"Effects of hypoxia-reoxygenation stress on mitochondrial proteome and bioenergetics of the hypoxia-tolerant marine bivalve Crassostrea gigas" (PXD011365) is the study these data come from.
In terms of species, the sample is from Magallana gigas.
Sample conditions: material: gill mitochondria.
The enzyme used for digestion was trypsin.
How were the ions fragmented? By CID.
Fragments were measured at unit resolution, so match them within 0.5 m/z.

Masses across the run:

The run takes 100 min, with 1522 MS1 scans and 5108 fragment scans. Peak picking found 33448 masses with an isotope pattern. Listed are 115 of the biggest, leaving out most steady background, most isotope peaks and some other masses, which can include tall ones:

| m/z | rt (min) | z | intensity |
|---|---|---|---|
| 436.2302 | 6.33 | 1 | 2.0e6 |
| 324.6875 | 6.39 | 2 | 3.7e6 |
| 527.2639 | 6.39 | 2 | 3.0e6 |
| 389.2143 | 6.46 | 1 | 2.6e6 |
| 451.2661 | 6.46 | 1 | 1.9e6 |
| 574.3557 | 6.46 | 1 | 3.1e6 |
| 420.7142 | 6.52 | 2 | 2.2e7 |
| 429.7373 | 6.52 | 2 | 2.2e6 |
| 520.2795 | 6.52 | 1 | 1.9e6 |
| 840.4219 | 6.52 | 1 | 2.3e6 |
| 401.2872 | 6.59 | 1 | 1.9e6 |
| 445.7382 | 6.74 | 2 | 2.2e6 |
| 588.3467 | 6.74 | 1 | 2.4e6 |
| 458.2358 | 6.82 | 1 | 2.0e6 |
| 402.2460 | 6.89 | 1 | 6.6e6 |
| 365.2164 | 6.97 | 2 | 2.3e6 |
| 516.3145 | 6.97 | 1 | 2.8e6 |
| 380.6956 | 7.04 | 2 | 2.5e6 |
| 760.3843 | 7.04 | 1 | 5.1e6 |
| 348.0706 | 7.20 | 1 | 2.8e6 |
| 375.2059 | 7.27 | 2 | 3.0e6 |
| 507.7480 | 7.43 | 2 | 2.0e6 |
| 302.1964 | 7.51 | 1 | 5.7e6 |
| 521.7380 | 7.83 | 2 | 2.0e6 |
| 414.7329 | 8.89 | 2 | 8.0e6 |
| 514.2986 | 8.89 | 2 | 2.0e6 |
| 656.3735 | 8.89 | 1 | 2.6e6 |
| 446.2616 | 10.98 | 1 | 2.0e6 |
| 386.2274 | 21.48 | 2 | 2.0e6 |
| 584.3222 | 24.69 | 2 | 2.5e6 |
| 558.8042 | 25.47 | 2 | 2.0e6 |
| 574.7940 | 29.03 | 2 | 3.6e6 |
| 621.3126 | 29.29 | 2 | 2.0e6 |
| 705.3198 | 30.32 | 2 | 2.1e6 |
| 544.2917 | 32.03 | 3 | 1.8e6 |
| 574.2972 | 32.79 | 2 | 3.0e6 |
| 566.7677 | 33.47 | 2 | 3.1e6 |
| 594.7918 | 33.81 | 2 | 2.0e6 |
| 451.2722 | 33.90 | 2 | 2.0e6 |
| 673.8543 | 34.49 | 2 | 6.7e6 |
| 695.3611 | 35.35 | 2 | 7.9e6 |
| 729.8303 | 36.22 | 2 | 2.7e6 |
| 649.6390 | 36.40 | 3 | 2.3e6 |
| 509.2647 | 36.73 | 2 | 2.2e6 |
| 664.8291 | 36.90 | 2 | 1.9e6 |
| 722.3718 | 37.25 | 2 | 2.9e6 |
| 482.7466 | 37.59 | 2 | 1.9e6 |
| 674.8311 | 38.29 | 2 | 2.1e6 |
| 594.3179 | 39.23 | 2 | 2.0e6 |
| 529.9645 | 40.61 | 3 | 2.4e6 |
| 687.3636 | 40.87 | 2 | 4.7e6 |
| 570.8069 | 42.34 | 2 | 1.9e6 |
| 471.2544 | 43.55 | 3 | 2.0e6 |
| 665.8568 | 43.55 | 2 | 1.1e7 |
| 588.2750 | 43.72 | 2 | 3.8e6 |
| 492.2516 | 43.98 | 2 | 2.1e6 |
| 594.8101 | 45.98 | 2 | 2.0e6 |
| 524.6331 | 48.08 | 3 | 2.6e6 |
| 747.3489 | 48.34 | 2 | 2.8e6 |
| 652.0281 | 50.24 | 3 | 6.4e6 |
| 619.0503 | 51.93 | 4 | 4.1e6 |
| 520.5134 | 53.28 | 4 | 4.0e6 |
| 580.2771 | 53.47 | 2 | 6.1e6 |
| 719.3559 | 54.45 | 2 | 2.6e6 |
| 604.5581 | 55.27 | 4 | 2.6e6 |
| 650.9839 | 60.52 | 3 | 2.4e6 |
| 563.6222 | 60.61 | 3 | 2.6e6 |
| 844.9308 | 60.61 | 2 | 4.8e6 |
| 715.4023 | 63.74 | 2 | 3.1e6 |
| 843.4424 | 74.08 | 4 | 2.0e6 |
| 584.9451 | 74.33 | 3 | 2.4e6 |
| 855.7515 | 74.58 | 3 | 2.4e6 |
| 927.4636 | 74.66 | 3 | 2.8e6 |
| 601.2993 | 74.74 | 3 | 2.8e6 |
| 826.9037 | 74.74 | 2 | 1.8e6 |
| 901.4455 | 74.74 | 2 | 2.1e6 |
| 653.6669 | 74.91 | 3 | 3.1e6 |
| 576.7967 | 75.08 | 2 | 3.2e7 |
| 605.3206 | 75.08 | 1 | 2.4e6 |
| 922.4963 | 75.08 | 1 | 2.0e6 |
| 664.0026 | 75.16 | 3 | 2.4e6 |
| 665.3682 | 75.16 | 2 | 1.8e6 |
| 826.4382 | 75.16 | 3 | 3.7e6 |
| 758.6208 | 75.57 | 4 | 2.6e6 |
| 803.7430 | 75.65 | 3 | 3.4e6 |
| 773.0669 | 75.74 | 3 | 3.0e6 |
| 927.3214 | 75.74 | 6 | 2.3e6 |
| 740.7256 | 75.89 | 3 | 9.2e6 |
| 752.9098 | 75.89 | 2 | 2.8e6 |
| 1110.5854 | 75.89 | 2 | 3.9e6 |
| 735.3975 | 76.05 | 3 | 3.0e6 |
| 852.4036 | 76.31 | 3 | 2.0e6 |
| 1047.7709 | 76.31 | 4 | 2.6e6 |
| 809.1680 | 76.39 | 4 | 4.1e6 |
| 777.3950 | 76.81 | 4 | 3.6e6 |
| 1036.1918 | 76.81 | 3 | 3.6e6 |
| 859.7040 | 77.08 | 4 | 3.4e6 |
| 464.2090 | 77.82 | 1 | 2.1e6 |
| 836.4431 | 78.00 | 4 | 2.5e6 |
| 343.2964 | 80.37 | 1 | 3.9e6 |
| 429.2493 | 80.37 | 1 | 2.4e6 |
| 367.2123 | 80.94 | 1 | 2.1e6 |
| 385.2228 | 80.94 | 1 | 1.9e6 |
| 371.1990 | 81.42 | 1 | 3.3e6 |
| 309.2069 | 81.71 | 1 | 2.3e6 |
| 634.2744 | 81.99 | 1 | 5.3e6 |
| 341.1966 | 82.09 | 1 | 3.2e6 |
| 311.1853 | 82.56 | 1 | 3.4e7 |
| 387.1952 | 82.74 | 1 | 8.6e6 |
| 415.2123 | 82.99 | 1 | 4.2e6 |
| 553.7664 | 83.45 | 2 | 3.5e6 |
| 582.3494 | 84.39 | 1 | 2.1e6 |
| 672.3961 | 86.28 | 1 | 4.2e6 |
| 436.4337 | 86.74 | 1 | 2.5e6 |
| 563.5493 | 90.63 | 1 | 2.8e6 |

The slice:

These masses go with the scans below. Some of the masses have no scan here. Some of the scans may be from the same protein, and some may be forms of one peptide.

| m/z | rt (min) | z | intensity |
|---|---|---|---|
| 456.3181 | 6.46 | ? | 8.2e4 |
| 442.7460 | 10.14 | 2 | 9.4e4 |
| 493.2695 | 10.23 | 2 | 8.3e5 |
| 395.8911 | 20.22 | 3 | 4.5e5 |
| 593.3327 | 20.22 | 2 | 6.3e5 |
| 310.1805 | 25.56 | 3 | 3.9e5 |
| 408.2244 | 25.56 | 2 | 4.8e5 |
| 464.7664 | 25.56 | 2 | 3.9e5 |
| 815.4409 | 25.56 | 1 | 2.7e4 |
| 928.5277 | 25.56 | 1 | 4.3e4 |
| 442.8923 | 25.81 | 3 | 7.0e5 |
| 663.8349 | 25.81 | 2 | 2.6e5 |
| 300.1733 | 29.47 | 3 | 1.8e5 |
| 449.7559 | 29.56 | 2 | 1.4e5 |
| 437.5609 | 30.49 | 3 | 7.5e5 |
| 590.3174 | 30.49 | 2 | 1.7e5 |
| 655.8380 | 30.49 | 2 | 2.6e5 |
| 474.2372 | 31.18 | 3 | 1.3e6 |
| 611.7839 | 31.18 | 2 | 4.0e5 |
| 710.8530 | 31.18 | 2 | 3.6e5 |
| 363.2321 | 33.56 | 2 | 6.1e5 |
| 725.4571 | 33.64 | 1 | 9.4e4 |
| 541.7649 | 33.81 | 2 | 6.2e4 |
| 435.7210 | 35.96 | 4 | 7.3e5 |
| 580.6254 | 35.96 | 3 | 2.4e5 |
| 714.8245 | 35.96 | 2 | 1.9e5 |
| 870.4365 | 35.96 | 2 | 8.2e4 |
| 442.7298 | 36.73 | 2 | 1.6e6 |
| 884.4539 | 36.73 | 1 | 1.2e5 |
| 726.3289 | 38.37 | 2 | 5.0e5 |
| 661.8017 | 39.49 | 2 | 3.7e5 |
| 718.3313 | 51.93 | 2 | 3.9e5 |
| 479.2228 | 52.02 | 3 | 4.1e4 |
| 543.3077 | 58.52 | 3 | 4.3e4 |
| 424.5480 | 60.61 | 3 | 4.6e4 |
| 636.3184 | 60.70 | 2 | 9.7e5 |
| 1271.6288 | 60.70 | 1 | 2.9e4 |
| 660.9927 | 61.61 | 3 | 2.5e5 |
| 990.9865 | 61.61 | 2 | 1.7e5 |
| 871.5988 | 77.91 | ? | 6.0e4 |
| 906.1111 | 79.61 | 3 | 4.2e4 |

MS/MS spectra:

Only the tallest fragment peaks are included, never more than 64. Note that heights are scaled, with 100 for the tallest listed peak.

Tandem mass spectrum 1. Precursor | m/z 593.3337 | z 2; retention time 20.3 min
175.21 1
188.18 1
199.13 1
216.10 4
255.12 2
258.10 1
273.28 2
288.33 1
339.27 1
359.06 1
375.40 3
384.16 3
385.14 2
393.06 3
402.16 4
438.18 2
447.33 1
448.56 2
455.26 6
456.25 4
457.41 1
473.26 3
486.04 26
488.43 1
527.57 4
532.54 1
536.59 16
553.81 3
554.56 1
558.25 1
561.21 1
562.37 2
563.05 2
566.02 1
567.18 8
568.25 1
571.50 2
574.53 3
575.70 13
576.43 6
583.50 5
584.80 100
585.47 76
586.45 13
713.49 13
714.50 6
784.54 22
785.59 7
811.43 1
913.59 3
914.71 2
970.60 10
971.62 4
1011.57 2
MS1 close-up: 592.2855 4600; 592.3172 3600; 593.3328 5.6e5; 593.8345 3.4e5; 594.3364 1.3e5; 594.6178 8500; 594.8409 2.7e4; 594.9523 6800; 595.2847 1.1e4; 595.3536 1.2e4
Peak annotations: 375.40 = y_3 +SLR, 585.47 = y_5 +PI, 713.49 = y_6 +K, 784.54 = y_7 +A, 913.59 = y_8 +E, 970.60 = y_9 +G, 486.04 = y_9++, 536.59 = y_10++ +T, 216.10 = b_2 +NT, 402.16 = b_4 +GE, 473.26 = b_5 +A, 811.43 = b_8 +KPI, 1011.57 = b_10 +SL, 384.16 = b_4-H2O, 455.26 = b_5-H2O, 584.80 = precursor-H2O++, 586.45 = y_5 isotope, 714.50 = y_6 isotope, 785.59 = y_7 isotope, 914.71 = y_8 isotope, 971.62 = y_9 isotope
Best match: NTGEAKPISLR (prob. 0.99)

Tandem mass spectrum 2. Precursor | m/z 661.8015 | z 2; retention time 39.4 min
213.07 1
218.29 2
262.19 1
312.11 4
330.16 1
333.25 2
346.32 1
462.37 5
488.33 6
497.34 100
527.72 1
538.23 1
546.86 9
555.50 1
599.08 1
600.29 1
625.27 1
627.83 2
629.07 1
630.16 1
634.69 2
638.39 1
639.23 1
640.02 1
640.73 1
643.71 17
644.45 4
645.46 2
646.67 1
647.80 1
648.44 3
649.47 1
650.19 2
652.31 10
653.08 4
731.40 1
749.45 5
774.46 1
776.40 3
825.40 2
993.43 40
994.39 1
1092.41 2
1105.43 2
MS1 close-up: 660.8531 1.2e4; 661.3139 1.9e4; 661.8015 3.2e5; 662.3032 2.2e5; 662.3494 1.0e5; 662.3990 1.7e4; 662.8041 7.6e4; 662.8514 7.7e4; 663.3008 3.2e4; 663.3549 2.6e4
Peak annotations: 462.37 = y_4, 648.44 = y_5 +W, 749.45 = y_6 +T, 993.43 = y_8 +PM[Oxidation], 497.34 = y_8++, 546.86 = y_9++ +V, 488.33 = y_8-H2O++, 312.11 = b_3-H2O, 652.31 = precursor-H2O++, 649.47 = y_5 isotope, 994.39 = y_8 isotope
Best match: ETVPM[Oxidation]TWEDAK (prob. 0.99)

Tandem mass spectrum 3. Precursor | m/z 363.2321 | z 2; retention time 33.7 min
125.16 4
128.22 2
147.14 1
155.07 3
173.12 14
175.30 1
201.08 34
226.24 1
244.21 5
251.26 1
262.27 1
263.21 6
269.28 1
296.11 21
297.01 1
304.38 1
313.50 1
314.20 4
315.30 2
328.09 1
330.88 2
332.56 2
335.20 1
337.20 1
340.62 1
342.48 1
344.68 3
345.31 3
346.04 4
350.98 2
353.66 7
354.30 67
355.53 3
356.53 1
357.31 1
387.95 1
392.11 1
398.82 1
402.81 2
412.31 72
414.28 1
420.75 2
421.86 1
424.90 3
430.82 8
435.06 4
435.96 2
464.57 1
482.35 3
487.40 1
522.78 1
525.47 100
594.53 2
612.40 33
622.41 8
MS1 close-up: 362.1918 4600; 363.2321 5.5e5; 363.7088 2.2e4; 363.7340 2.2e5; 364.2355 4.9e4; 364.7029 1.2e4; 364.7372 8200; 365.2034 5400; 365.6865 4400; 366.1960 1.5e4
Peak annotations: 244.21 = y_2 +PK, 412.31 = y_4 +PA, 525.47 = y_5 +L, 263.21 = y_5++, 612.40 = y_6 +S, 201.08 = b_2 +LS, 314.20 = b_3 +L, 482.35 = b_5 +PA, 296.11 = b_3-H2O, 173.12 = a_2, 354.30 = precursor-H2O++
Best match: LSLPAPK (prob. 0.99)

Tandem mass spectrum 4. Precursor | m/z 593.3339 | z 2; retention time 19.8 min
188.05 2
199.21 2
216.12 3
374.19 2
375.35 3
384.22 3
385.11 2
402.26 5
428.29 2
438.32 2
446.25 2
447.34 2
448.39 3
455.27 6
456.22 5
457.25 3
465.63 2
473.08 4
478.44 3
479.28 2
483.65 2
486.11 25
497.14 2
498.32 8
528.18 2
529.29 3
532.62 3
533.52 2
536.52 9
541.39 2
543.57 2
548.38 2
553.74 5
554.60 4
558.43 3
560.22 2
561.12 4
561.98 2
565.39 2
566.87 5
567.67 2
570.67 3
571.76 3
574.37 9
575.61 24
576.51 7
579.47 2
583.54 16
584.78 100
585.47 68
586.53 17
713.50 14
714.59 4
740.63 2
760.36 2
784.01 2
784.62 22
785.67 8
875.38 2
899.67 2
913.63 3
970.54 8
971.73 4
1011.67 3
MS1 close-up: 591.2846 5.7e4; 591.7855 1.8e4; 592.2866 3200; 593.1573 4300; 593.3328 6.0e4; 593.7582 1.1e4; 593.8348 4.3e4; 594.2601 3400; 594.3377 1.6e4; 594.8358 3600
Same precursor as scan 1 and at about the same time. Recurring here: scan 1's y_3, y_5, y_6, y_7, y_8, y_9, y_9++ and y_10++.
Peak annotations: 375.35 = y_3 +SLR, 585.47 = y_5 +PI, 713.50 = y_6 +K, 784.62 = y_7 +A, 913.63 = y_8 +E, 970.54 = y_9 +G, 486.11 = y_9++, 536.52 = y_10++ +T, 216.12 = b_2 +NT, 402.26 = b_4 +GE, 1011.67 = b_10, 384.22 = b_4-H2O, 455.27 = b_5-H2O, 583.54 = b_6-H2O, 584.78 = precursor-H2O++, 586.53 = y_5 isotope, 714.59 = y_6 isotope, 785.67 = y_7 isotope, 971.73 = y_9 isotope
Best match: NTGEAKPISLR (prob. 0.99)

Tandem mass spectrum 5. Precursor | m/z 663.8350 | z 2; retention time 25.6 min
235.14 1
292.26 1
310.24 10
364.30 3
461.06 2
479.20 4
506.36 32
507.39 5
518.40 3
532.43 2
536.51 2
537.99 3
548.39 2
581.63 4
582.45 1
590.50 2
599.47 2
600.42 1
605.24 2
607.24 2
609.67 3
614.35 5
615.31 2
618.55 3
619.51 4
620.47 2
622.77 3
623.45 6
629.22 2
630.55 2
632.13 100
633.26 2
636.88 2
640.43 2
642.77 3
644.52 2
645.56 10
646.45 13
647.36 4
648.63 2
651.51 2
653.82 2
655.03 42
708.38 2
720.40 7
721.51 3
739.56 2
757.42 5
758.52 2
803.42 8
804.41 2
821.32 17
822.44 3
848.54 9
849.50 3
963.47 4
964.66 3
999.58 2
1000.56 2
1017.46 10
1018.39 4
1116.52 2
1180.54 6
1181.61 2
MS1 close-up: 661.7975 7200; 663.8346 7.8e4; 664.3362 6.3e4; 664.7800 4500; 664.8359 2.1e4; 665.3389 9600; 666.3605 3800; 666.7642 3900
Peak annotations: 310.24 = y_2 +YK, 506.36 = y_4 +PV, 619.51 = y_5 +I, 720.40 = y_6 +T, 848.54 = y_7 +K, 963.47 = y_8 +D, 364.30 = b_3 +M[Oxidation]SE, 479.20 = b_4 +D, 607.24 = b_5 +K, 708.38 = b_6 +T, 821.32 = b_7 +I, 1017.46 = b_9 +PV, 1180.54 = b_10 +Y, 461.06 = b_4-H2O, 803.42 = b_7-H2O, 999.58 = b_9-H2O, 655.03 = precursor-H2O++, 507.39 = y_4 isotope, 620.47 = y_5 isotope, 721.51 = y_6 isotope, 822.44 = b_7 isotope, 849.50 = y_7 isotope, 1018.39 = b_9 isotope, 1181.61 = b_10 isotope
Best match: M[Oxidation]SEDKTIPVYK (prob. 0.99)

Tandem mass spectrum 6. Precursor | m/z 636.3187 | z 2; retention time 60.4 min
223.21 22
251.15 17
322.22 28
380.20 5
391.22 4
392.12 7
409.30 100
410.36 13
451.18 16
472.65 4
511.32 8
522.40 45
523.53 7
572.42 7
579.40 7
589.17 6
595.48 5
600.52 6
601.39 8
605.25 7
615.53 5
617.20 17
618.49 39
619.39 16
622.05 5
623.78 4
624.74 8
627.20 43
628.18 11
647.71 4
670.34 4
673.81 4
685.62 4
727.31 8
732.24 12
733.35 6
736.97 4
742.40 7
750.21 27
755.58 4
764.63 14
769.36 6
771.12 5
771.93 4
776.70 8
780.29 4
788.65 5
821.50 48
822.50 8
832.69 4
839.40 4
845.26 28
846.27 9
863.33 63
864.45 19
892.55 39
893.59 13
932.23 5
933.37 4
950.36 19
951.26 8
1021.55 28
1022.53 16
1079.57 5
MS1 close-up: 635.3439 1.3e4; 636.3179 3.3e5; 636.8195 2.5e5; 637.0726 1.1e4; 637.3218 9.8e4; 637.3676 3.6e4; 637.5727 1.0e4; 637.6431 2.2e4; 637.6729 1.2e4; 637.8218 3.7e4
Peak annotations: 322.22 = y_2 +FR, 409.30 = y_3 +S, 522.40 = y_4 +L, 764.63 = y_6 +EL, 821.50 = y_7 +G, 892.55 = y_8 +A, 1021.55 = y_9 +E, 511.32 = y_9++, 251.15 = b_2 +SY, 380.20 = b_3 +E, 451.18 = b_4 +A, 863.33 = b_8, 950.36 = b_9 +S, 391.22 = y_3-H2O, 1079.57 = b_10-H2O, 223.21 = a_2, 627.20 = precursor-H2O++, 410.36 = y_3 isotope, 523.53 = y_4 isotope, 822.50 = y_7 isotope, 864.45 = b_8 isotope, 893.59 = y_8 isotope, 951.26 = b_9 isotope, 1022.53 = y_9 isotope
Best match: SYEAGELLSFR (prob. 0.99)

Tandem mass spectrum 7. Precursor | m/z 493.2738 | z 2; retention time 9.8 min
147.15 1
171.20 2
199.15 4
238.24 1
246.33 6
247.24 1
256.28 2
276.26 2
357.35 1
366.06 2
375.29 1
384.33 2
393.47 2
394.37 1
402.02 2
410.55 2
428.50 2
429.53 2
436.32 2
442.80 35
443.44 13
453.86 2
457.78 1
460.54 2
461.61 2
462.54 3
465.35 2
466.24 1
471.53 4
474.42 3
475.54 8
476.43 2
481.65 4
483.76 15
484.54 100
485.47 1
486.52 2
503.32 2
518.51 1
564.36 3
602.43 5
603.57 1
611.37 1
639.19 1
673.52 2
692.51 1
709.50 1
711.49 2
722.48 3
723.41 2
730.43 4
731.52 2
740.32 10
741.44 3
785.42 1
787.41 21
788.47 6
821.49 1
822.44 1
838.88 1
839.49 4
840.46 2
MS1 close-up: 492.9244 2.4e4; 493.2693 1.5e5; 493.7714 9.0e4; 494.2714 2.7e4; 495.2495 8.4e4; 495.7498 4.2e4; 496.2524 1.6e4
Peak annotations: 246.33 = y_2 +VK, 503.32 = y_4 +QE, 602.43 = y_5 +V, 673.52 = y_6 +A, 730.43 = y_7 +G, 787.41 = y_8 +G, 442.80 = y_9++ +P, 199.15 = b_2 +TP, 384.33 = b_5 +GGA, 740.32 = b_8 +VQE, 839.49 = b_9 +V, 722.48 = b_8-H2O, 171.20 = a_2, 484.54 = precursor-H2O++, 603.57 = y_5 isotope, 731.52 = y_7 isotope, 741.44 = b_8 isotope, 788.47 = y_8 isotope, 840.46 = b_9 isotope
Best match: TPGGAVQEVK (prob. 0.90)

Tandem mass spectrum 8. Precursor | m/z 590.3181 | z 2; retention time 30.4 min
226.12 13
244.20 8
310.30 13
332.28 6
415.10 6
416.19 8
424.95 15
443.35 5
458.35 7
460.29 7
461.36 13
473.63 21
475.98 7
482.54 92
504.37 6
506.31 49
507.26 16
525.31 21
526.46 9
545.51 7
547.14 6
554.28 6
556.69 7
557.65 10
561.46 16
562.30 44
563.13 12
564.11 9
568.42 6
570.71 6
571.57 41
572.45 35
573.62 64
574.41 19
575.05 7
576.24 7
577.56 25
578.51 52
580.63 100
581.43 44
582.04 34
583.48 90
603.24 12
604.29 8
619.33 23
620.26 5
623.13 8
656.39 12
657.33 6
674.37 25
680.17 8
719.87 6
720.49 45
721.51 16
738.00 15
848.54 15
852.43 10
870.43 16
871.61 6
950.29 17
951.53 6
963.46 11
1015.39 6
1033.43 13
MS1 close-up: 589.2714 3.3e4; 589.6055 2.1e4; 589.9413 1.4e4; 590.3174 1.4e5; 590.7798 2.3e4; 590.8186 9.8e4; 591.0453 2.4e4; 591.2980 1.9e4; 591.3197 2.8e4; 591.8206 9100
Against scan 5, the neutral mass is about 147.03 Da lighter. Recurring here: scan 5's y_4, y_5, y_6, y_7 and y_8. Shifted by that mass: scan 5's b_5 to 460.29 (b_4 here), b_7 to 674.37 (b_6 here), b_9 to 870.43 (b_8 here), b_10 to 1033.43 (b_9 here).
Peak annotations: 506.31 = y_4, 619.33 = y_5 +I, 720.49 = y_6 +T, 848.54 = y_7 +K, 424.95 = y_7++, 963.46 = y_8 +D, 482.54 = y_8++, 460.29 = b_4, 674.37 = b_6 +TI, 870.43 = b_8 +PV, 1033.43 = b_9 +Y, 656.39 = b_6-H2O, 852.43 = b_8-H2O, 310.30 = y_2 or y_5++, 507.26 = y_4 isotope, 620.26 = y_5 isotope, 721.51 = y_6 isotope, 871.61 = b_8 isotope
Best match: SEDKTIPVYK (prob. 0.99)

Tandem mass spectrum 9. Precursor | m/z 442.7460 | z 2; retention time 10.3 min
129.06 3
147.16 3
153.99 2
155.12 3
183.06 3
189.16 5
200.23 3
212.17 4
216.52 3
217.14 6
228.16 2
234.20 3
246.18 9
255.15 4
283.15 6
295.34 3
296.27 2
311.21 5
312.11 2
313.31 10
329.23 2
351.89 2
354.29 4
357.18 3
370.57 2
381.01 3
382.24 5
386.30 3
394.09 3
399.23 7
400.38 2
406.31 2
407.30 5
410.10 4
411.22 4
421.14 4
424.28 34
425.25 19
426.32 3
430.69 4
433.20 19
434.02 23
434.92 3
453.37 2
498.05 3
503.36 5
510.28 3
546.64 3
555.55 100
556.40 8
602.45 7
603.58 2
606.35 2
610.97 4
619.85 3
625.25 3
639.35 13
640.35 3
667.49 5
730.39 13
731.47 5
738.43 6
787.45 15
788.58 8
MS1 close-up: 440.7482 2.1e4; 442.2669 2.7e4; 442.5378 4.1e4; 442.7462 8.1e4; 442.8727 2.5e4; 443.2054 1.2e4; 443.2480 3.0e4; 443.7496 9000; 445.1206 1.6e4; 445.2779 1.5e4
Against scan 7, the neutral mass is about 101.06 Da lighter. Shared peaks include that scan's y_2, y_4, y_5, y_7 and y_8. Moved by the same mass: scan 7's b_5 to 283.15 (b_4 here), b_8 to 639.35 (b_7 here), b_9 to 738.43 (b_8 here).
Peak annotations: 147.16 = y_1 +K, 246.18 = y_2 +V, 503.36 = y_4 +QE, 602.45 = y_5 +V, 730.39 = y_7 +GA, 787.45 = y_8 +G, 155.12 = b_2 +PG, 212.17 = b_3 +G, 283.15 = b_4 +A, 382.24 = b_5 +V, 510.28 = b_6 +Q, 639.35 = b_7 +E, 738.43 = b_8 +V, 228.16 = y_2-H2O, 354.29 = a_5, 434.02 = precursor-H2O++, 603.58 = y_5 isotope, 640.35 = b_7 isotope, 731.47 = y_7 isotope, 788.58 = y_8 isotope
Best match: PGGAVQEVK (prob. 0.99)

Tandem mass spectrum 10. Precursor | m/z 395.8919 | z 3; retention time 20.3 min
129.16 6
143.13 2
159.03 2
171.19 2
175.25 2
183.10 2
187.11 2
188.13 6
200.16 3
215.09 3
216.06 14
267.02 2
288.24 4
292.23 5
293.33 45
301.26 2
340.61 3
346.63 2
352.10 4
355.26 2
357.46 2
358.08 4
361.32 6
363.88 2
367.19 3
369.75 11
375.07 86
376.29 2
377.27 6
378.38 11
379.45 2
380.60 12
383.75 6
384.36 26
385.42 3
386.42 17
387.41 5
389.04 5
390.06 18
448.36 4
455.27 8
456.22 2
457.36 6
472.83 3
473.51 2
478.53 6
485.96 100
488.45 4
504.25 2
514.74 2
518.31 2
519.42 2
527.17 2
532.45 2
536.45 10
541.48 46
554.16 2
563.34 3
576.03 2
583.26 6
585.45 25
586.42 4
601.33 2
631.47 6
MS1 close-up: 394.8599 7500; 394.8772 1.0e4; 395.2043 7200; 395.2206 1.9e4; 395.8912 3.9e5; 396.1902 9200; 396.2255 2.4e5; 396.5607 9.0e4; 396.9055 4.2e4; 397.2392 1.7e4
Same neutral mass as scan 4, in a different charge state. Recurring here: that scan's b_2, y_3, y_5, y_9++ and y_10++.
Peak annotations: 288.24 = y_2 +LR, 375.07 = y_3 +S, 585.45 = y_5 +PI, 293.33 = y_5++, 485.96 = y_9++, 536.45 = y_10++ +T, 216.06 = b_2 +NT, 601.33 = b_6, 390.06 = precursor-H2O+++, 586.42 = y_5 isotope
Best match: NTGEAKPISLR (prob. 0.99)

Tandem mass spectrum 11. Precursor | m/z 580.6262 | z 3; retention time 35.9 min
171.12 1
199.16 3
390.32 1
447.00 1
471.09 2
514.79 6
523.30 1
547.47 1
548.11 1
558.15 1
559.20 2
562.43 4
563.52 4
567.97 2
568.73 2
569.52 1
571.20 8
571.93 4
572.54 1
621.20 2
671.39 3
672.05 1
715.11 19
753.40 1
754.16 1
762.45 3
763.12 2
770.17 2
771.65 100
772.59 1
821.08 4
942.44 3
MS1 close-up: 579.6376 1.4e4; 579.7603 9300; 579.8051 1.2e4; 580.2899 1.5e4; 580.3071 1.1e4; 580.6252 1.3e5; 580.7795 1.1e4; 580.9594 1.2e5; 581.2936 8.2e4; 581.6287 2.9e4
Peak annotations: 563.52 = y_8++, 671.39 = y_10++ +TD, 715.11 = y_11++ +S, 771.65 = y_12++ +L, 514.79 = y_12+++, 821.08 = y_13++ +V, 199.16 = b_2 +VV, 762.45 = y_12-H2O++
Best match: VVLSTDEHEYTKYR (prob. 0.90)

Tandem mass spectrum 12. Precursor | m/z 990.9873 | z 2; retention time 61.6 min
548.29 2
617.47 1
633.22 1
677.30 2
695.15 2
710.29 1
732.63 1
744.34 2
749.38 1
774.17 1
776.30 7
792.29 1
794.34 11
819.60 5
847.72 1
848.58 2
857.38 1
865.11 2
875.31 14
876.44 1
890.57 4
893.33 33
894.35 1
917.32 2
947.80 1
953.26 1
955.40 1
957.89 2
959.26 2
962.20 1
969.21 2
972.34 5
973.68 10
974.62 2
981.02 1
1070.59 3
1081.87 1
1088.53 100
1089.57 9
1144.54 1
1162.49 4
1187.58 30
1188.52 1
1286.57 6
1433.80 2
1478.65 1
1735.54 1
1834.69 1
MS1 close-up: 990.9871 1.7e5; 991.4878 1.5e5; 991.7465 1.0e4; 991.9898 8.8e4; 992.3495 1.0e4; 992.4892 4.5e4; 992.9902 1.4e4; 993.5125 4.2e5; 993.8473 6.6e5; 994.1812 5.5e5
Peak annotations: 819.60 = y_8, 890.57 = y_9 +A, 1088.53 = y_11 +PT, 1187.58 = y_12 +V, 1286.57 = y_13 +V, 1433.80 = y_14 +F, 794.34 = b_7, 893.33 = b_8 +V, 1162.49 = b_11 +PTA, 1070.59 = y_11-H2O, 776.30 = b_7-H2O, 875.31 = b_8-H2O, 972.34 = b_9-H2O, 876.44 = b_8-H2O isotope, 894.35 = b_8 isotope, 1089.57 = y_11 isotope, 1188.52 = y_12 isotope
Best match: MEATDFVVPTASDNSGLVK (prob. 0.99)

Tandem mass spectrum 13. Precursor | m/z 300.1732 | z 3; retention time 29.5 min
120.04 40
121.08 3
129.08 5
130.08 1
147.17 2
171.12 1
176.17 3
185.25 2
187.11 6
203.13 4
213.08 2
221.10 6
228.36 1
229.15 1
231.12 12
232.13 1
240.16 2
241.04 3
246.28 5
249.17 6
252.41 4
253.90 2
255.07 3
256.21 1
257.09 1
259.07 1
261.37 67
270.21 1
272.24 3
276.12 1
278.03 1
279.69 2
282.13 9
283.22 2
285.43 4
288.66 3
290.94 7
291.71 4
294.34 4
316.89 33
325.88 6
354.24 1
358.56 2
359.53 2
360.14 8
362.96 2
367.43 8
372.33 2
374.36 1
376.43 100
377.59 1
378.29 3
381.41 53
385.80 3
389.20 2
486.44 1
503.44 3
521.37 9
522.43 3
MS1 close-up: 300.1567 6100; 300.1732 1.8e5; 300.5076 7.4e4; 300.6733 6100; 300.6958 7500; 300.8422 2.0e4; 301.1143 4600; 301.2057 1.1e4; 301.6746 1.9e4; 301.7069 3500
Peak annotations: 147.17 = y_1 +K, 246.28 = y_2 +V, 521.37 = y_4 +FK, 261.37 = y_4++, 325.88 = y_5++ +E, 376.43 = y_6++ +T, 249.17 = b_2 +FT, 378.29 = b_3 +E, 316.89 = y_5-H2O++, 231.12 = b_2-H2O, 360.14 = b_3-H2O, 120.04 = F immonium, 522.43 = y_4 isotope
Best match: FTEFKVK (prob. 0.98)

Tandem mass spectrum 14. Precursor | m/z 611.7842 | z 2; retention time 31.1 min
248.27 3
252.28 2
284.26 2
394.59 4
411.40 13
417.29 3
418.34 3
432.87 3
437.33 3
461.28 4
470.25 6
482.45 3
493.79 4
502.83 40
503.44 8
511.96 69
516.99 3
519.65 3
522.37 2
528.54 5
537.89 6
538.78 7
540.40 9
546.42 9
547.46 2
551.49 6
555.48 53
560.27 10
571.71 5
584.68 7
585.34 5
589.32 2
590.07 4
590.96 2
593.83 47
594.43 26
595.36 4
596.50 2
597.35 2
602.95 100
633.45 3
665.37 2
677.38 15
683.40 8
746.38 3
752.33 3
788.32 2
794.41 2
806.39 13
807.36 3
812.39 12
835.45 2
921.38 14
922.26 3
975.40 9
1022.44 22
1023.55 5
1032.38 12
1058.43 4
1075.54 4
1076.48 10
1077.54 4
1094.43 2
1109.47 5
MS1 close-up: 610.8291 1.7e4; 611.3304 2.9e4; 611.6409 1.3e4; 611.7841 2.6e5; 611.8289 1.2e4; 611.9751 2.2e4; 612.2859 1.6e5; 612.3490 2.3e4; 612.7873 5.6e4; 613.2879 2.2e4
Peak annotations: 248.27 = y_2 +TK, 411.40 = y_3 +Y, 540.40 = y_4 +E, 677.38 = y_5 +H, 806.39 = y_6 +E, 921.38 = y_7 +D, 1022.44 = y_8 +T, 511.96 = y_8++, 1109.47 = y_9 +S, 555.48 = y_9++, 417.29 = b_4, 546.42 = b_5 +E, 683.40 = b_6 +H, 812.39 = b_7 +E, 975.40 = b_8 +Y, 1076.48 = b_9 +T, 522.37 = y_4-H2O, 788.32 = y_6-H2O, 502.83 = y_8-H2O++, 284.26 = b_3-H2O, 665.37 = b_6-H2O, 794.41 = b_7-H2O, 1058.43 = b_9-H2O, 602.95 = precursor-H2O++, 547.46 = b_5 isotope, 807.36 = y_6 isotope, 922.26 = y_7 isotope, 1023.55 = y_8 isotope, 1077.54 = b_9 isotope
Best match: LSTDEHEYTK (prob. 0.99)

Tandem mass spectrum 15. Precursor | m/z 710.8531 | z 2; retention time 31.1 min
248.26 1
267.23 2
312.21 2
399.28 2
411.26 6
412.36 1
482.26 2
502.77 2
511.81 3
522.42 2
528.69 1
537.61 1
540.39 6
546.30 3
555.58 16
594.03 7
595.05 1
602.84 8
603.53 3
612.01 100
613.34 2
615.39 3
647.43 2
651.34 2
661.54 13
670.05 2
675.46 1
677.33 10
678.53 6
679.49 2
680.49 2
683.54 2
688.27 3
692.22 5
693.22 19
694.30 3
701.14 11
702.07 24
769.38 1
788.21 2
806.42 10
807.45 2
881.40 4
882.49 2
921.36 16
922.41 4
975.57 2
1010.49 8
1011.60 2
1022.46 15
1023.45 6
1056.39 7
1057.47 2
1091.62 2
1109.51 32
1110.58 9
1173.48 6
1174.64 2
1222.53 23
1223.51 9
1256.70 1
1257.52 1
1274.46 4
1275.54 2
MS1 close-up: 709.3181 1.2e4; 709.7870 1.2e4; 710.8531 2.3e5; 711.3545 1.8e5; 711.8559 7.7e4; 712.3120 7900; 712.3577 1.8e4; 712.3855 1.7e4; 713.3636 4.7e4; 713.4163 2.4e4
Relative to scan 14, this peptide measures about 198.14 Da heavier. The two peak together, so the shorter may have broken off the longer in the ion source. Shared peaks include scan 14's y_4, y_5, y_6, y_7, y_8, y_8++, y_9 and y_9++. Shifted by that mass: that scan's b_4 to 615.39 (b_6 here), b_6 to 881.40 (b_8 here), b_7 to 1010.49 (b_9 here), b_8 to 1173.48 (b_10 here), b_9 to 1274.46 (b_11 here).
Peak annotations: 411.26 = y_3 +YTK, 540.39 = y_4 +E, 677.33 = y_5 +H, 806.42 = y_6 +E, 921.36 = y_7 +D, 1022.46 = y_8 +T, 511.81 = y_8++, 1109.51 = y_9 +S, 555.58 = y_9++, 1222.53 = y_10 +L, 612.01 = y_10++, 661.54 = y_11++ +V, 312.21 = b_3 +VVL, 399.28 = b_4 +S, 615.39 = b_6 +TD, 881.40 = b_8 +EH, 1010.49 = b_9 +E, 1173.48 = b_10 +Y, 1274.46 = b_11 +T, 502.77 = y_8-H2O++, 1091.62 = y_9-H2O, 546.30 = y_9-H2O++, 602.84 = y_10-H2O++, 702.07 = precursor-H2O++, 412.36 = y_3 isotope, 807.45 = y_6 isotope, 882.49 = b_8 isotope, 922.41 = y_7 isotope, 1011.60 = b_9 isotope, 1023.45 = y_8 isotope, 1110.58 = y_9 isotope, 1174.64 = b_10 isotope, 1223.51 = y_10 isotope, 1275.54 = b_11 isotope
Best match: VVLSTDEHEYTK (prob. 0.99)

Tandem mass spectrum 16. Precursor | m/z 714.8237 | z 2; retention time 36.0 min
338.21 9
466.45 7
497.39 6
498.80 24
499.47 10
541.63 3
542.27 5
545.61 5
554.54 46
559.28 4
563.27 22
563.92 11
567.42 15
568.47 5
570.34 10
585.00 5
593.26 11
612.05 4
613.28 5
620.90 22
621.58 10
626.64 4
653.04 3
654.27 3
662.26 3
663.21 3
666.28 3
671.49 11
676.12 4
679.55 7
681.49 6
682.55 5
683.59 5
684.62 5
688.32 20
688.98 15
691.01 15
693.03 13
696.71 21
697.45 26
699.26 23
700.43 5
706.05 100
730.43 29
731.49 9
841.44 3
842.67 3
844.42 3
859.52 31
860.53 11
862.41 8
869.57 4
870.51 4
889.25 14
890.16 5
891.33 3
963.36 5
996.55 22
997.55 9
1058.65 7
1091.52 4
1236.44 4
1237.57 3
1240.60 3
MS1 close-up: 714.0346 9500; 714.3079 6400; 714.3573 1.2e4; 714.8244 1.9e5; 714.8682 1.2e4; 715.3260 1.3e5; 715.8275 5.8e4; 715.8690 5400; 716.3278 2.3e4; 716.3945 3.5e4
Peak annotations: 338.21 = y_2 +YR, 466.45 = y_3 +K, 567.42 = y_4 +T, 730.43 = y_5 +Y, 859.52 = y_6 +E, 996.55 = y_7 +H, 498.80 = y_7++, 563.27 = y_8++ +E, 1240.60 = y_9 +D, 620.90 = y_9++, 671.49 = y_10++ +T, 570.34 = b_5, 699.26 = b_6 +E, 862.41 = b_7 +Y, 963.36 = b_8 +T, 1091.52 = b_9 +K, 841.44 = y_6-H2O, 554.54 = y_8-H2O++, 844.42 = b_7-H2O, 542.27 = a_5, 706.05 = precursor-H2O++, 568.47 = y_4 isotope, 700.43 = b_6 isotope, 731.49 = y_5 isotope, 860.53 = y_6 isotope, 997.55 = y_7 isotope
Best match: STDEHEYTKYR (prob. 0.99)

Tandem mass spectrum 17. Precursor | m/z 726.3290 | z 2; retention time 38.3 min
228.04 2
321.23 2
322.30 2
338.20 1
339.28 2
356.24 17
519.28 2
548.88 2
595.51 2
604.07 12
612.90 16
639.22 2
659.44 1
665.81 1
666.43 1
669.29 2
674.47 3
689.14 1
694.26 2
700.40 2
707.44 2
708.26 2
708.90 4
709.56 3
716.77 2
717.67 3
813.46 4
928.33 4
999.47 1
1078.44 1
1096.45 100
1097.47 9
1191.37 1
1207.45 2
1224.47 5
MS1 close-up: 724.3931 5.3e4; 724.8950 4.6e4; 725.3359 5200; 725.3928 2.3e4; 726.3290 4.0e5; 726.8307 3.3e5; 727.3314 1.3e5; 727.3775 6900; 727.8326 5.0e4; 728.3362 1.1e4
Peak annotations: 813.46 = y_6, 928.33 = y_7 +D, 1096.45 = y_9 +PA, 1224.47 = y_10 +Q, 612.90 = y_10++, 228.04 = b_2 +NL, 356.24 = b_3 +Q, 1207.45 = y_10-NH3, 604.07 = y_10-H2O++, 339.28 = b_3-NH3, 1097.47 = y_9 isotope
Best match: NLQPADFM[Oxidation]EENK (prob. 0.99)

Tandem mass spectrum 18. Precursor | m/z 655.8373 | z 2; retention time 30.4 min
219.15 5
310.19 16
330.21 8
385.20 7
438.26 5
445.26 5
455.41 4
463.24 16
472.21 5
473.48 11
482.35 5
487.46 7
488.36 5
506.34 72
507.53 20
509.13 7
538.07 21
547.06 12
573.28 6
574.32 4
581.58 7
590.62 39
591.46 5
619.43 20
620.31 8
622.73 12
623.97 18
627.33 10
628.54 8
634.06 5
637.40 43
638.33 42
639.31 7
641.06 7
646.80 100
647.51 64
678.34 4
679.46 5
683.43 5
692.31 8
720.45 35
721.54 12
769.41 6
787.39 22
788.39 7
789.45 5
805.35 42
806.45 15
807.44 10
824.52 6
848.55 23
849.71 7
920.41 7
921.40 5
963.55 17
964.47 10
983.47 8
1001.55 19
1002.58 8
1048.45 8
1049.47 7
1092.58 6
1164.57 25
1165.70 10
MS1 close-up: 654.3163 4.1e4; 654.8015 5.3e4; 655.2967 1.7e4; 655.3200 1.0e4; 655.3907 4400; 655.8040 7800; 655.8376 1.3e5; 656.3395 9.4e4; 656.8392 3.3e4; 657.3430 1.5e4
Relative to scan 5, the neutral mass is about 16.00 Da lighter. The peaks in common include scan 5's y_2, y_4, y_5, y_6, y_7 and y_8. Moved by the same mass: that scan's b_4 to 463.24, b_6 to 692.31, b_7 to 805.35, b_9 to 1001.55, b_10 to 1164.57.
Peak annotations: 310.19 = y_2 +YK, 506.34 = y_4 +PV, 619.43 = y_5 +I, 720.45 = y_6 +T, 848.55 = y_7 +K, 963.55 = y_8 +D, 482.35 = y_8++, 1092.58 = y_9 +E, 547.06 = y_9++, 590.62 = y_10++ +S, 219.15 = b_2 +MS, 463.24 = b_4 +ED, 692.31 = b_6 +KT, 805.35 = b_7 +I, 1001.55 = b_9 +PV, 1164.57 = b_10 +Y, 473.48 = y_8-H2O++, 330.21 = b_3-H2O, 445.26 = b_4-H2O, 573.28 = b_5-H2O, 787.39 = b_7-H2O, 983.47 = b_9-H2O, 646.80 = precursor-H2O++, 507.53 = y_4 isotope, 620.31 = y_5 isotope, 721.54 = y_6 isotope, 806.45 = b_7 isotope, 849.71 = y_7 isotope, 964.47 = y_8 isotope, 1002.58 = b_9 isotope, 1165.70 = b_10 isotope
Best match: MSEDKTIPVYK (prob. 0.99)

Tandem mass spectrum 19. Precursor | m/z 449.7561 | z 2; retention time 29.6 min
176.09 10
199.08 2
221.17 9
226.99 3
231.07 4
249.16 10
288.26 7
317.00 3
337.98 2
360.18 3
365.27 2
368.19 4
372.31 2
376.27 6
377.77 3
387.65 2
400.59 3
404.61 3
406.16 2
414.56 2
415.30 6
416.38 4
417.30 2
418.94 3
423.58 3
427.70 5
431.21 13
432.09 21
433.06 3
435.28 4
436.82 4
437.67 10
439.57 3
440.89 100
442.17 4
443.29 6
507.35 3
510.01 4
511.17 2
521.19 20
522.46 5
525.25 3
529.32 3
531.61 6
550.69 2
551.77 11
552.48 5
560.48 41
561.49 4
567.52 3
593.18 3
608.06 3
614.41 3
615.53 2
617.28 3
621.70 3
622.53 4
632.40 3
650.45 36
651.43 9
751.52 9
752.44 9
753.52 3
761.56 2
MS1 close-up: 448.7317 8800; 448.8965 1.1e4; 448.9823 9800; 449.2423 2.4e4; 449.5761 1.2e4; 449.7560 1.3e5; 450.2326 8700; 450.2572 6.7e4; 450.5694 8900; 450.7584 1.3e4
Peak annotations: 521.19 = y_4, 650.45 = y_5 +E, 751.52 = y_6 +T, 249.16 = b_2 +FT, 525.25 = b_4 +EF, 752.44 = b_6 +KV, 632.40 = y_5-H2O, 231.07 = b_2-H2O, 360.18 = b_3-H2O, 507.35 = b_4-H2O, 221.17 = a_2, 440.89 = precursor-H2O++, 651.43 = y_5 isotope, 753.52 = b_6 isotope
Best match: FTEFKVK (prob. 0.95)

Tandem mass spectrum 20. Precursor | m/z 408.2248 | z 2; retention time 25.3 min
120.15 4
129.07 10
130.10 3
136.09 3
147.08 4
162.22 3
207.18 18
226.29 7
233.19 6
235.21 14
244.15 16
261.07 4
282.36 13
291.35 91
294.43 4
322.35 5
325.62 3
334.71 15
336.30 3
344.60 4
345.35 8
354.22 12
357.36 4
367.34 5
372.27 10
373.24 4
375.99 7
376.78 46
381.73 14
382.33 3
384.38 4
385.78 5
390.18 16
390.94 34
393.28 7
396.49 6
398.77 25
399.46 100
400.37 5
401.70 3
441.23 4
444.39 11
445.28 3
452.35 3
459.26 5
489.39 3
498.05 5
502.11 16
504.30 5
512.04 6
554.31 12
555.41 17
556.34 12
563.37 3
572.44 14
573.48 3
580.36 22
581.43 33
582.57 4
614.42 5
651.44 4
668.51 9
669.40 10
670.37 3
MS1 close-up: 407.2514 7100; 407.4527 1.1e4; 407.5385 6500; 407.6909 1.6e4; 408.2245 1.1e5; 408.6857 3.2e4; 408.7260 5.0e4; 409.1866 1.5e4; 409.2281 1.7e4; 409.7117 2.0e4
Peak annotations: 244.15 = y_2 +PK, 357.36 = y_3 +L, 444.39 = y_4 +S, 581.43 = y_5 +H, 291.35 = y_5++, 668.51 = y_6 +S, 334.71 = y_6++, 235.21 = b_2 +FS, 372.27 = b_3 +H, 459.26 = b_4 +S, 572.44 = b_5 +L, 669.40 = b_6 +P, 226.29 = y_2-H2O, 282.36 = y_5-H2O++, 354.22 = b_3-H2O, 441.23 = b_4-H2O, 554.31 = b_5-H2O, 207.18 = a_2, 399.46 = precursor-H2O++, 445.28 = y_4 isotope, 573.48 = b_5 isotope, 582.57 = y_5 isotope, 670.37 = b_6 isotope
Best match: FSHSLPK (prob. 0.99)

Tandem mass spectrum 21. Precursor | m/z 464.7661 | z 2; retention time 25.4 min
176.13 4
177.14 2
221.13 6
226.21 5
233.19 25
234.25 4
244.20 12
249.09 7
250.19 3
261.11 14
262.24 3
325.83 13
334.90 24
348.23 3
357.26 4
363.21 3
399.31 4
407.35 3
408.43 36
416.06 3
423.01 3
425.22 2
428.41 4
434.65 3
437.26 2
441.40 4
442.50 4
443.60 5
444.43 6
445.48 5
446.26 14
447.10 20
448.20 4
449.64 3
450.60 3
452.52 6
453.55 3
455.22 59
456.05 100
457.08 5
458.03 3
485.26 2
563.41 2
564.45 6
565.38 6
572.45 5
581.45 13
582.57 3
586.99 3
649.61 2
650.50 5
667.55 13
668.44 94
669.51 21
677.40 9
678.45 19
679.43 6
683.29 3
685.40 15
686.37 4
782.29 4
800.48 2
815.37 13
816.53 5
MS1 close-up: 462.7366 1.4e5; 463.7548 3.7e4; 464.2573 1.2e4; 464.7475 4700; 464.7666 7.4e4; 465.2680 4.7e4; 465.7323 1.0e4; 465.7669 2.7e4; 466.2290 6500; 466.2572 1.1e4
Compared with scan 20, this peptide measures about 113.08 Da heavier. The two peak together, so the shorter may have broken off the longer in the ion source. Recurring here: that scan's y_2, y_3, y_4, y_5, y_6 and y_6++. Shifted by that mass: that scan's b_2 to 348.23 (b_3 here), b_3 to 485.26 (b_4 here), b_4 to 572.45 (b_5 here), b_5 to 685.40 (b_6 here).
Peak annotations: 244.20 = y_2 +PK, 357.26 = y_3 +L, 444.43 = y_4 +S, 581.45 = y_5 +H, 668.44 = y_6 +S, 334.90 = y_6++, 815.37 = y_7 +F, 408.43 = y_7++, 261.11 = b_2 +IF, 348.23 = b_3 +S, 485.26 = b_4 +H, 572.45 = b_5 +S, 685.40 = b_6 +L, 226.21 = y_2-H2O, 563.41 = y_5-H2O, 325.83 = y_6-H2O++, 667.55 = b_6-H2O, 233.19 = a_2, 456.05 = precursor-H2O++, 582.57 = y_5 isotope, 669.51 = y_6 isotope, 686.37 = b_6 isotope, 816.53 = y_7 isotope
Best match: IFSHSLPK (prob. 0.99)

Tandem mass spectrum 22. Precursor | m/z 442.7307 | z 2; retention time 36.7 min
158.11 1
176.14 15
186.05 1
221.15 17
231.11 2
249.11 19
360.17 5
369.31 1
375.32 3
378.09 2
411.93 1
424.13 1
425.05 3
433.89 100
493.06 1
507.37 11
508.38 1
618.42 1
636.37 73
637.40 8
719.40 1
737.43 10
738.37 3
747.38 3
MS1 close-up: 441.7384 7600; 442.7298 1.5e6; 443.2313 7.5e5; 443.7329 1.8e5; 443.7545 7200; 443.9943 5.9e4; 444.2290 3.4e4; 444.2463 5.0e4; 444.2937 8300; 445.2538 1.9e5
Peak annotations: 507.37 = y_4, 636.37 = y_5 +E, 737.43 = y_6 +T, 249.11 = b_2 +FT, 738.37 = b_6, 719.40 = y_6-H2O, 231.11 = b_2-H2O, 221.15 = a_2, 433.89 = precursor-H2O++, 508.38 = y_4 isotope, 637.40 = y_5 isotope
Best match: FTEFNVK (prob. 0.99)

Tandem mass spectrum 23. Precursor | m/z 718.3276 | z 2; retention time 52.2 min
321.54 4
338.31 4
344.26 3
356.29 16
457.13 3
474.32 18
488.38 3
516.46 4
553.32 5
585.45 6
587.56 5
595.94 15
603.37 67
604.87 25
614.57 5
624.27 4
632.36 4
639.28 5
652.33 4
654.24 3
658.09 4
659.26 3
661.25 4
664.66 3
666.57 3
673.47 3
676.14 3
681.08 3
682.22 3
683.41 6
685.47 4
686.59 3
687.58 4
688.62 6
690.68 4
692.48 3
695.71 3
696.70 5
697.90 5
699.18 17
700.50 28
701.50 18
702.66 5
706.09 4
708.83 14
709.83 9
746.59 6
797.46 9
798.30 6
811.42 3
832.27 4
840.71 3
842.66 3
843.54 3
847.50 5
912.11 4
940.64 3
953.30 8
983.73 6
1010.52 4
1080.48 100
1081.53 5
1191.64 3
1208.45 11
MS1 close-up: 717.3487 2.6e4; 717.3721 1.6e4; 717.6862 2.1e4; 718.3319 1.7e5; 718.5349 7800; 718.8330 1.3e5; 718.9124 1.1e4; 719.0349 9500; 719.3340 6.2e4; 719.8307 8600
Against scan 17, the neutral mass is about 16.00 Da lighter. The peaks in common include scan 17's b_3. Shifted by that mass, divided by the ion's charge: scan 17's y_6 to 797.46, y_9 to 1080.48, y_10 to 1208.45, y_10++ to 604.87.
Peak annotations: 797.46 = y_6, 1080.48 = y_9 +PAD, 1208.45 = y_10 +Q, 604.87 = y_10++, 356.29 = b_3 +NLQ, 639.28 = b_6 +PAD, 632.36 = y_5-H2O, 1191.64 = y_10-NH3, 595.94 = y_10-H2O++, 338.31 = b_3-H2O, 798.30 = y_6 isotope, 1081.53 = y_9 isotope
Best match: NLQPADFMEENK (prob. 0.90)

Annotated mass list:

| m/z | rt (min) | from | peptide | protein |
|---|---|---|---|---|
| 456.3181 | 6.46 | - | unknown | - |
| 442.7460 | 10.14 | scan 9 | PGGAVQEVK | Sushi, von Willebrand factor type A, EGF and pentraxin domain-containing protein 1 (A0A8W8JQB4) |
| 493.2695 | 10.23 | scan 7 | TPGGAVQEVK | Sushi, von Willebrand factor type A, EGF and pentraxin domain-containing protein 1 (A0A8W8JQB4) |
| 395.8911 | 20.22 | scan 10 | NTGEAKPISLR | a variant or close relative of Sushi, von Willebrand factor type A, EGF and pentraxin domain-containing protein 1 (A0A8W8JQB4) |
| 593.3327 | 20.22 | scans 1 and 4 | NTGEAKPISLR | a variant or close relative of Sushi, von Willebrand factor type A, EGF and pentraxin domain-containing protein 1 (A0A8W8JQB4) |
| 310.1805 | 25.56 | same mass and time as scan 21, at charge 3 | IFSHSLPK | Sushi, von Willebrand factor type A, EGF and pentraxin domain-containing protein 1 (A0A8W8JQB4) |
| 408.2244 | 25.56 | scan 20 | FSHSLPK | Sushi, von Willebrand factor type A, EGF and pentraxin domain-containing protein 1 (A0A8W8JQB4) |
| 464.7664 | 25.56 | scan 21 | IFSHSLPK | Sushi, von Willebrand factor type A, EGF and pentraxin domain-containing protein 1 (A0A8W8JQB4) |
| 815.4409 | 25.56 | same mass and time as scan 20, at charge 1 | FSHSLPK | Sushi, von Willebrand factor type A, EGF and pentraxin domain-containing protein 1 (A0A8W8JQB4) |
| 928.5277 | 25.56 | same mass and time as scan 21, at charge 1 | IFSHSLPK | Sushi, von Willebrand factor type A, EGF and pentraxin domain-containing protein 1 (A0A8W8JQB4) |
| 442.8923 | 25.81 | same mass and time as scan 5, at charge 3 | M[Oxidation]SEDKTIPVYK | Sushi, von Willebrand factor type A, EGF and pentraxin domain-containing protein 1 (A0A8W8JQB4) |
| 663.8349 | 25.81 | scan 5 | M[Oxidation]SEDKTIPVYK | Sushi, von Willebrand factor type A, EGF and pentraxin domain-containing protein 1 (A0A8W8JQB4) |
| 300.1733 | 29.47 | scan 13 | FTEFKVK | Sushi, von Willebrand factor type A, EGF and pentraxin domain-containing protein 1 (A0A8W8JQB4) |
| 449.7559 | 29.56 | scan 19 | FTEFKVK | Sushi, von Willebrand factor type A, EGF and pentraxin domain-containing protein 1 (A0A8W8JQB4) |
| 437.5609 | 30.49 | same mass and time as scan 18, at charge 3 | MSEDKTIPVYK | Sushi, von Willebrand factor type A, EGF and pentraxin domain-containing protein 1 (A0A8W8JQB4) |
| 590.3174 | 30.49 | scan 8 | SEDKTIPVYK | Sushi, von Willebrand factor type A, EGF and pentraxin domain-containing protein 1 (A0A8W8JQB4) |
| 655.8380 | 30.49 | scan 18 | MSEDKTIPVYK | Sushi, von Willebrand factor type A, EGF and pentraxin domain-containing protein 1 (A0A8W8JQB4) |
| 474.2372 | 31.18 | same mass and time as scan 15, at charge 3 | VVLSTDEHEYTK | Sushi, von Willebrand factor type A, EGF and pentraxin domain-containing protein 1 (A0A8W8JQB4) |
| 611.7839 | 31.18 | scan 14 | LSTDEHEYTK | Sushi, von Willebrand factor type A, EGF and pentraxin domain-containing protein 1 (A0A8W8JQB4) |
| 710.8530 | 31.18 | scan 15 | VVLSTDEHEYTK | Sushi, von Willebrand factor type A, EGF and pentraxin domain-containing protein 1 (A0A8W8JQB4) |
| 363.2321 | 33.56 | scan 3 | LSLPAPK | Sushi, von Willebrand factor type A, EGF and pentraxin domain-containing protein 1 (A0A8W8JQB4) |
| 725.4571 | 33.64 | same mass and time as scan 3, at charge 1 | LSLPAPK | Sushi, von Willebrand factor type A, EGF and pentraxin domain-containing protein 1 (A0A8W8JQB4) |
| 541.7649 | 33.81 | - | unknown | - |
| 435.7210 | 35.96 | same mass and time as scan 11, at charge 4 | VVLSTDEHEYTKYR | Sushi, von Willebrand factor type A, EGF and pentraxin domain-containing protein 1 (A0A8W8JQB4) |
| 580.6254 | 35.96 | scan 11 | VVLSTDEHEYTKYR | Sushi, von Willebrand factor type A, EGF and pentraxin domain-containing protein 1 (A0A8W8JQB4) |
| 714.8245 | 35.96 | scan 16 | STDEHEYTKYR | Sushi, von Willebrand factor type A, EGF and pentraxin domain-containing protein 1 (A0A8W8JQB4) |
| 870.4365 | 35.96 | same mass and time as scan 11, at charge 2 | VVLSTDEHEYTKYR | Sushi, von Willebrand factor type A, EGF and pentraxin domain-containing protein 1 (A0A8W8JQB4) |
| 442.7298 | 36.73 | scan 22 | FTEFNVK | a variant or close relative of Sushi, von Willebrand factor type A, EGF and pentraxin domain-containing protein 1 (A0A8W8JQB4) |
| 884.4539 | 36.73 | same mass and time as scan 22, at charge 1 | FTEFNVK | a variant or close relative of Sushi, von Willebrand factor type A, EGF and pentraxin domain-containing protein 1 (A0A8W8JQB4) |
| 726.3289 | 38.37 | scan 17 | NLQPADFM[Oxidation]EENK | a variant or close relative of Sushi, von Willebrand factor type A, EGF and pentraxin domain-containing protein 1 (A0A8W8JQB4) |
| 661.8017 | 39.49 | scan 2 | ETVPM[Oxidation]TWEDAK | Sushi, von Willebrand factor type A, EGF and pentraxin domain-containing protein 1 (A0A8W8JQB4) |
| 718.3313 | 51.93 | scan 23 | NLQPADFMEENK | a variant or close relative of Sushi, von Willebrand factor type A, EGF and pentraxin domain-containing protein 1 (A0A8W8JQB4) |
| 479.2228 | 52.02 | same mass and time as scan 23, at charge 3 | NLQPADFMEENK | a variant or close relative of Sushi, von Willebrand factor type A, EGF and pentraxin domain-containing protein 1 (A0A8W8JQB4) |
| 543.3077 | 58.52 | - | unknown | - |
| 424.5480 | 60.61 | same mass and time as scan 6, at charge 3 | SYEAGELLSFR | Sushi, von Willebrand factor type A, EGF and pentraxin domain-containing protein 1 (A0A8W8JQB4) (or a close relative) |
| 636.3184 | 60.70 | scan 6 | SYEAGELLSFR | Sushi, von Willebrand factor type A, EGF and pentraxin domain-containing protein 1 (A0A8W8JQB4) (or a close relative) |
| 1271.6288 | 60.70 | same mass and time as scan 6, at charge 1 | SYEAGELLSFR | Sushi, von Willebrand factor type A, EGF and pentraxin domain-containing protein 1 (A0A8W8JQB4) (or a close relative) |
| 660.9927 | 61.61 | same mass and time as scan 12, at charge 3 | MEATDFVVPTASDNSGLVK | Sushi, von Willebrand factor type A, EGF and pentraxin domain-containing protein 1 (A0A8W8JQB4) |
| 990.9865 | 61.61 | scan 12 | MEATDFVVPTASDNSGLVK | Sushi, von Willebrand factor type A, EGF and pentraxin domain-containing protein 1 (A0A8W8JQB4) |
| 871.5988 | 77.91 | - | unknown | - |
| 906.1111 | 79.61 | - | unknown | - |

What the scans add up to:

- Scans 1, 2, 3, 4, 5, 6, 7, 8, 9, 10, 11, 12, 13, 14, 15, 16, 17, 18, 19, 20, 21, 22 and 23: 18 peptides of Sushi, von Willebrand factor type A, EGF and pentraxin domain-containing protein 1 (A0A8W8JQB4, Magallana gigas) or of its close relatives.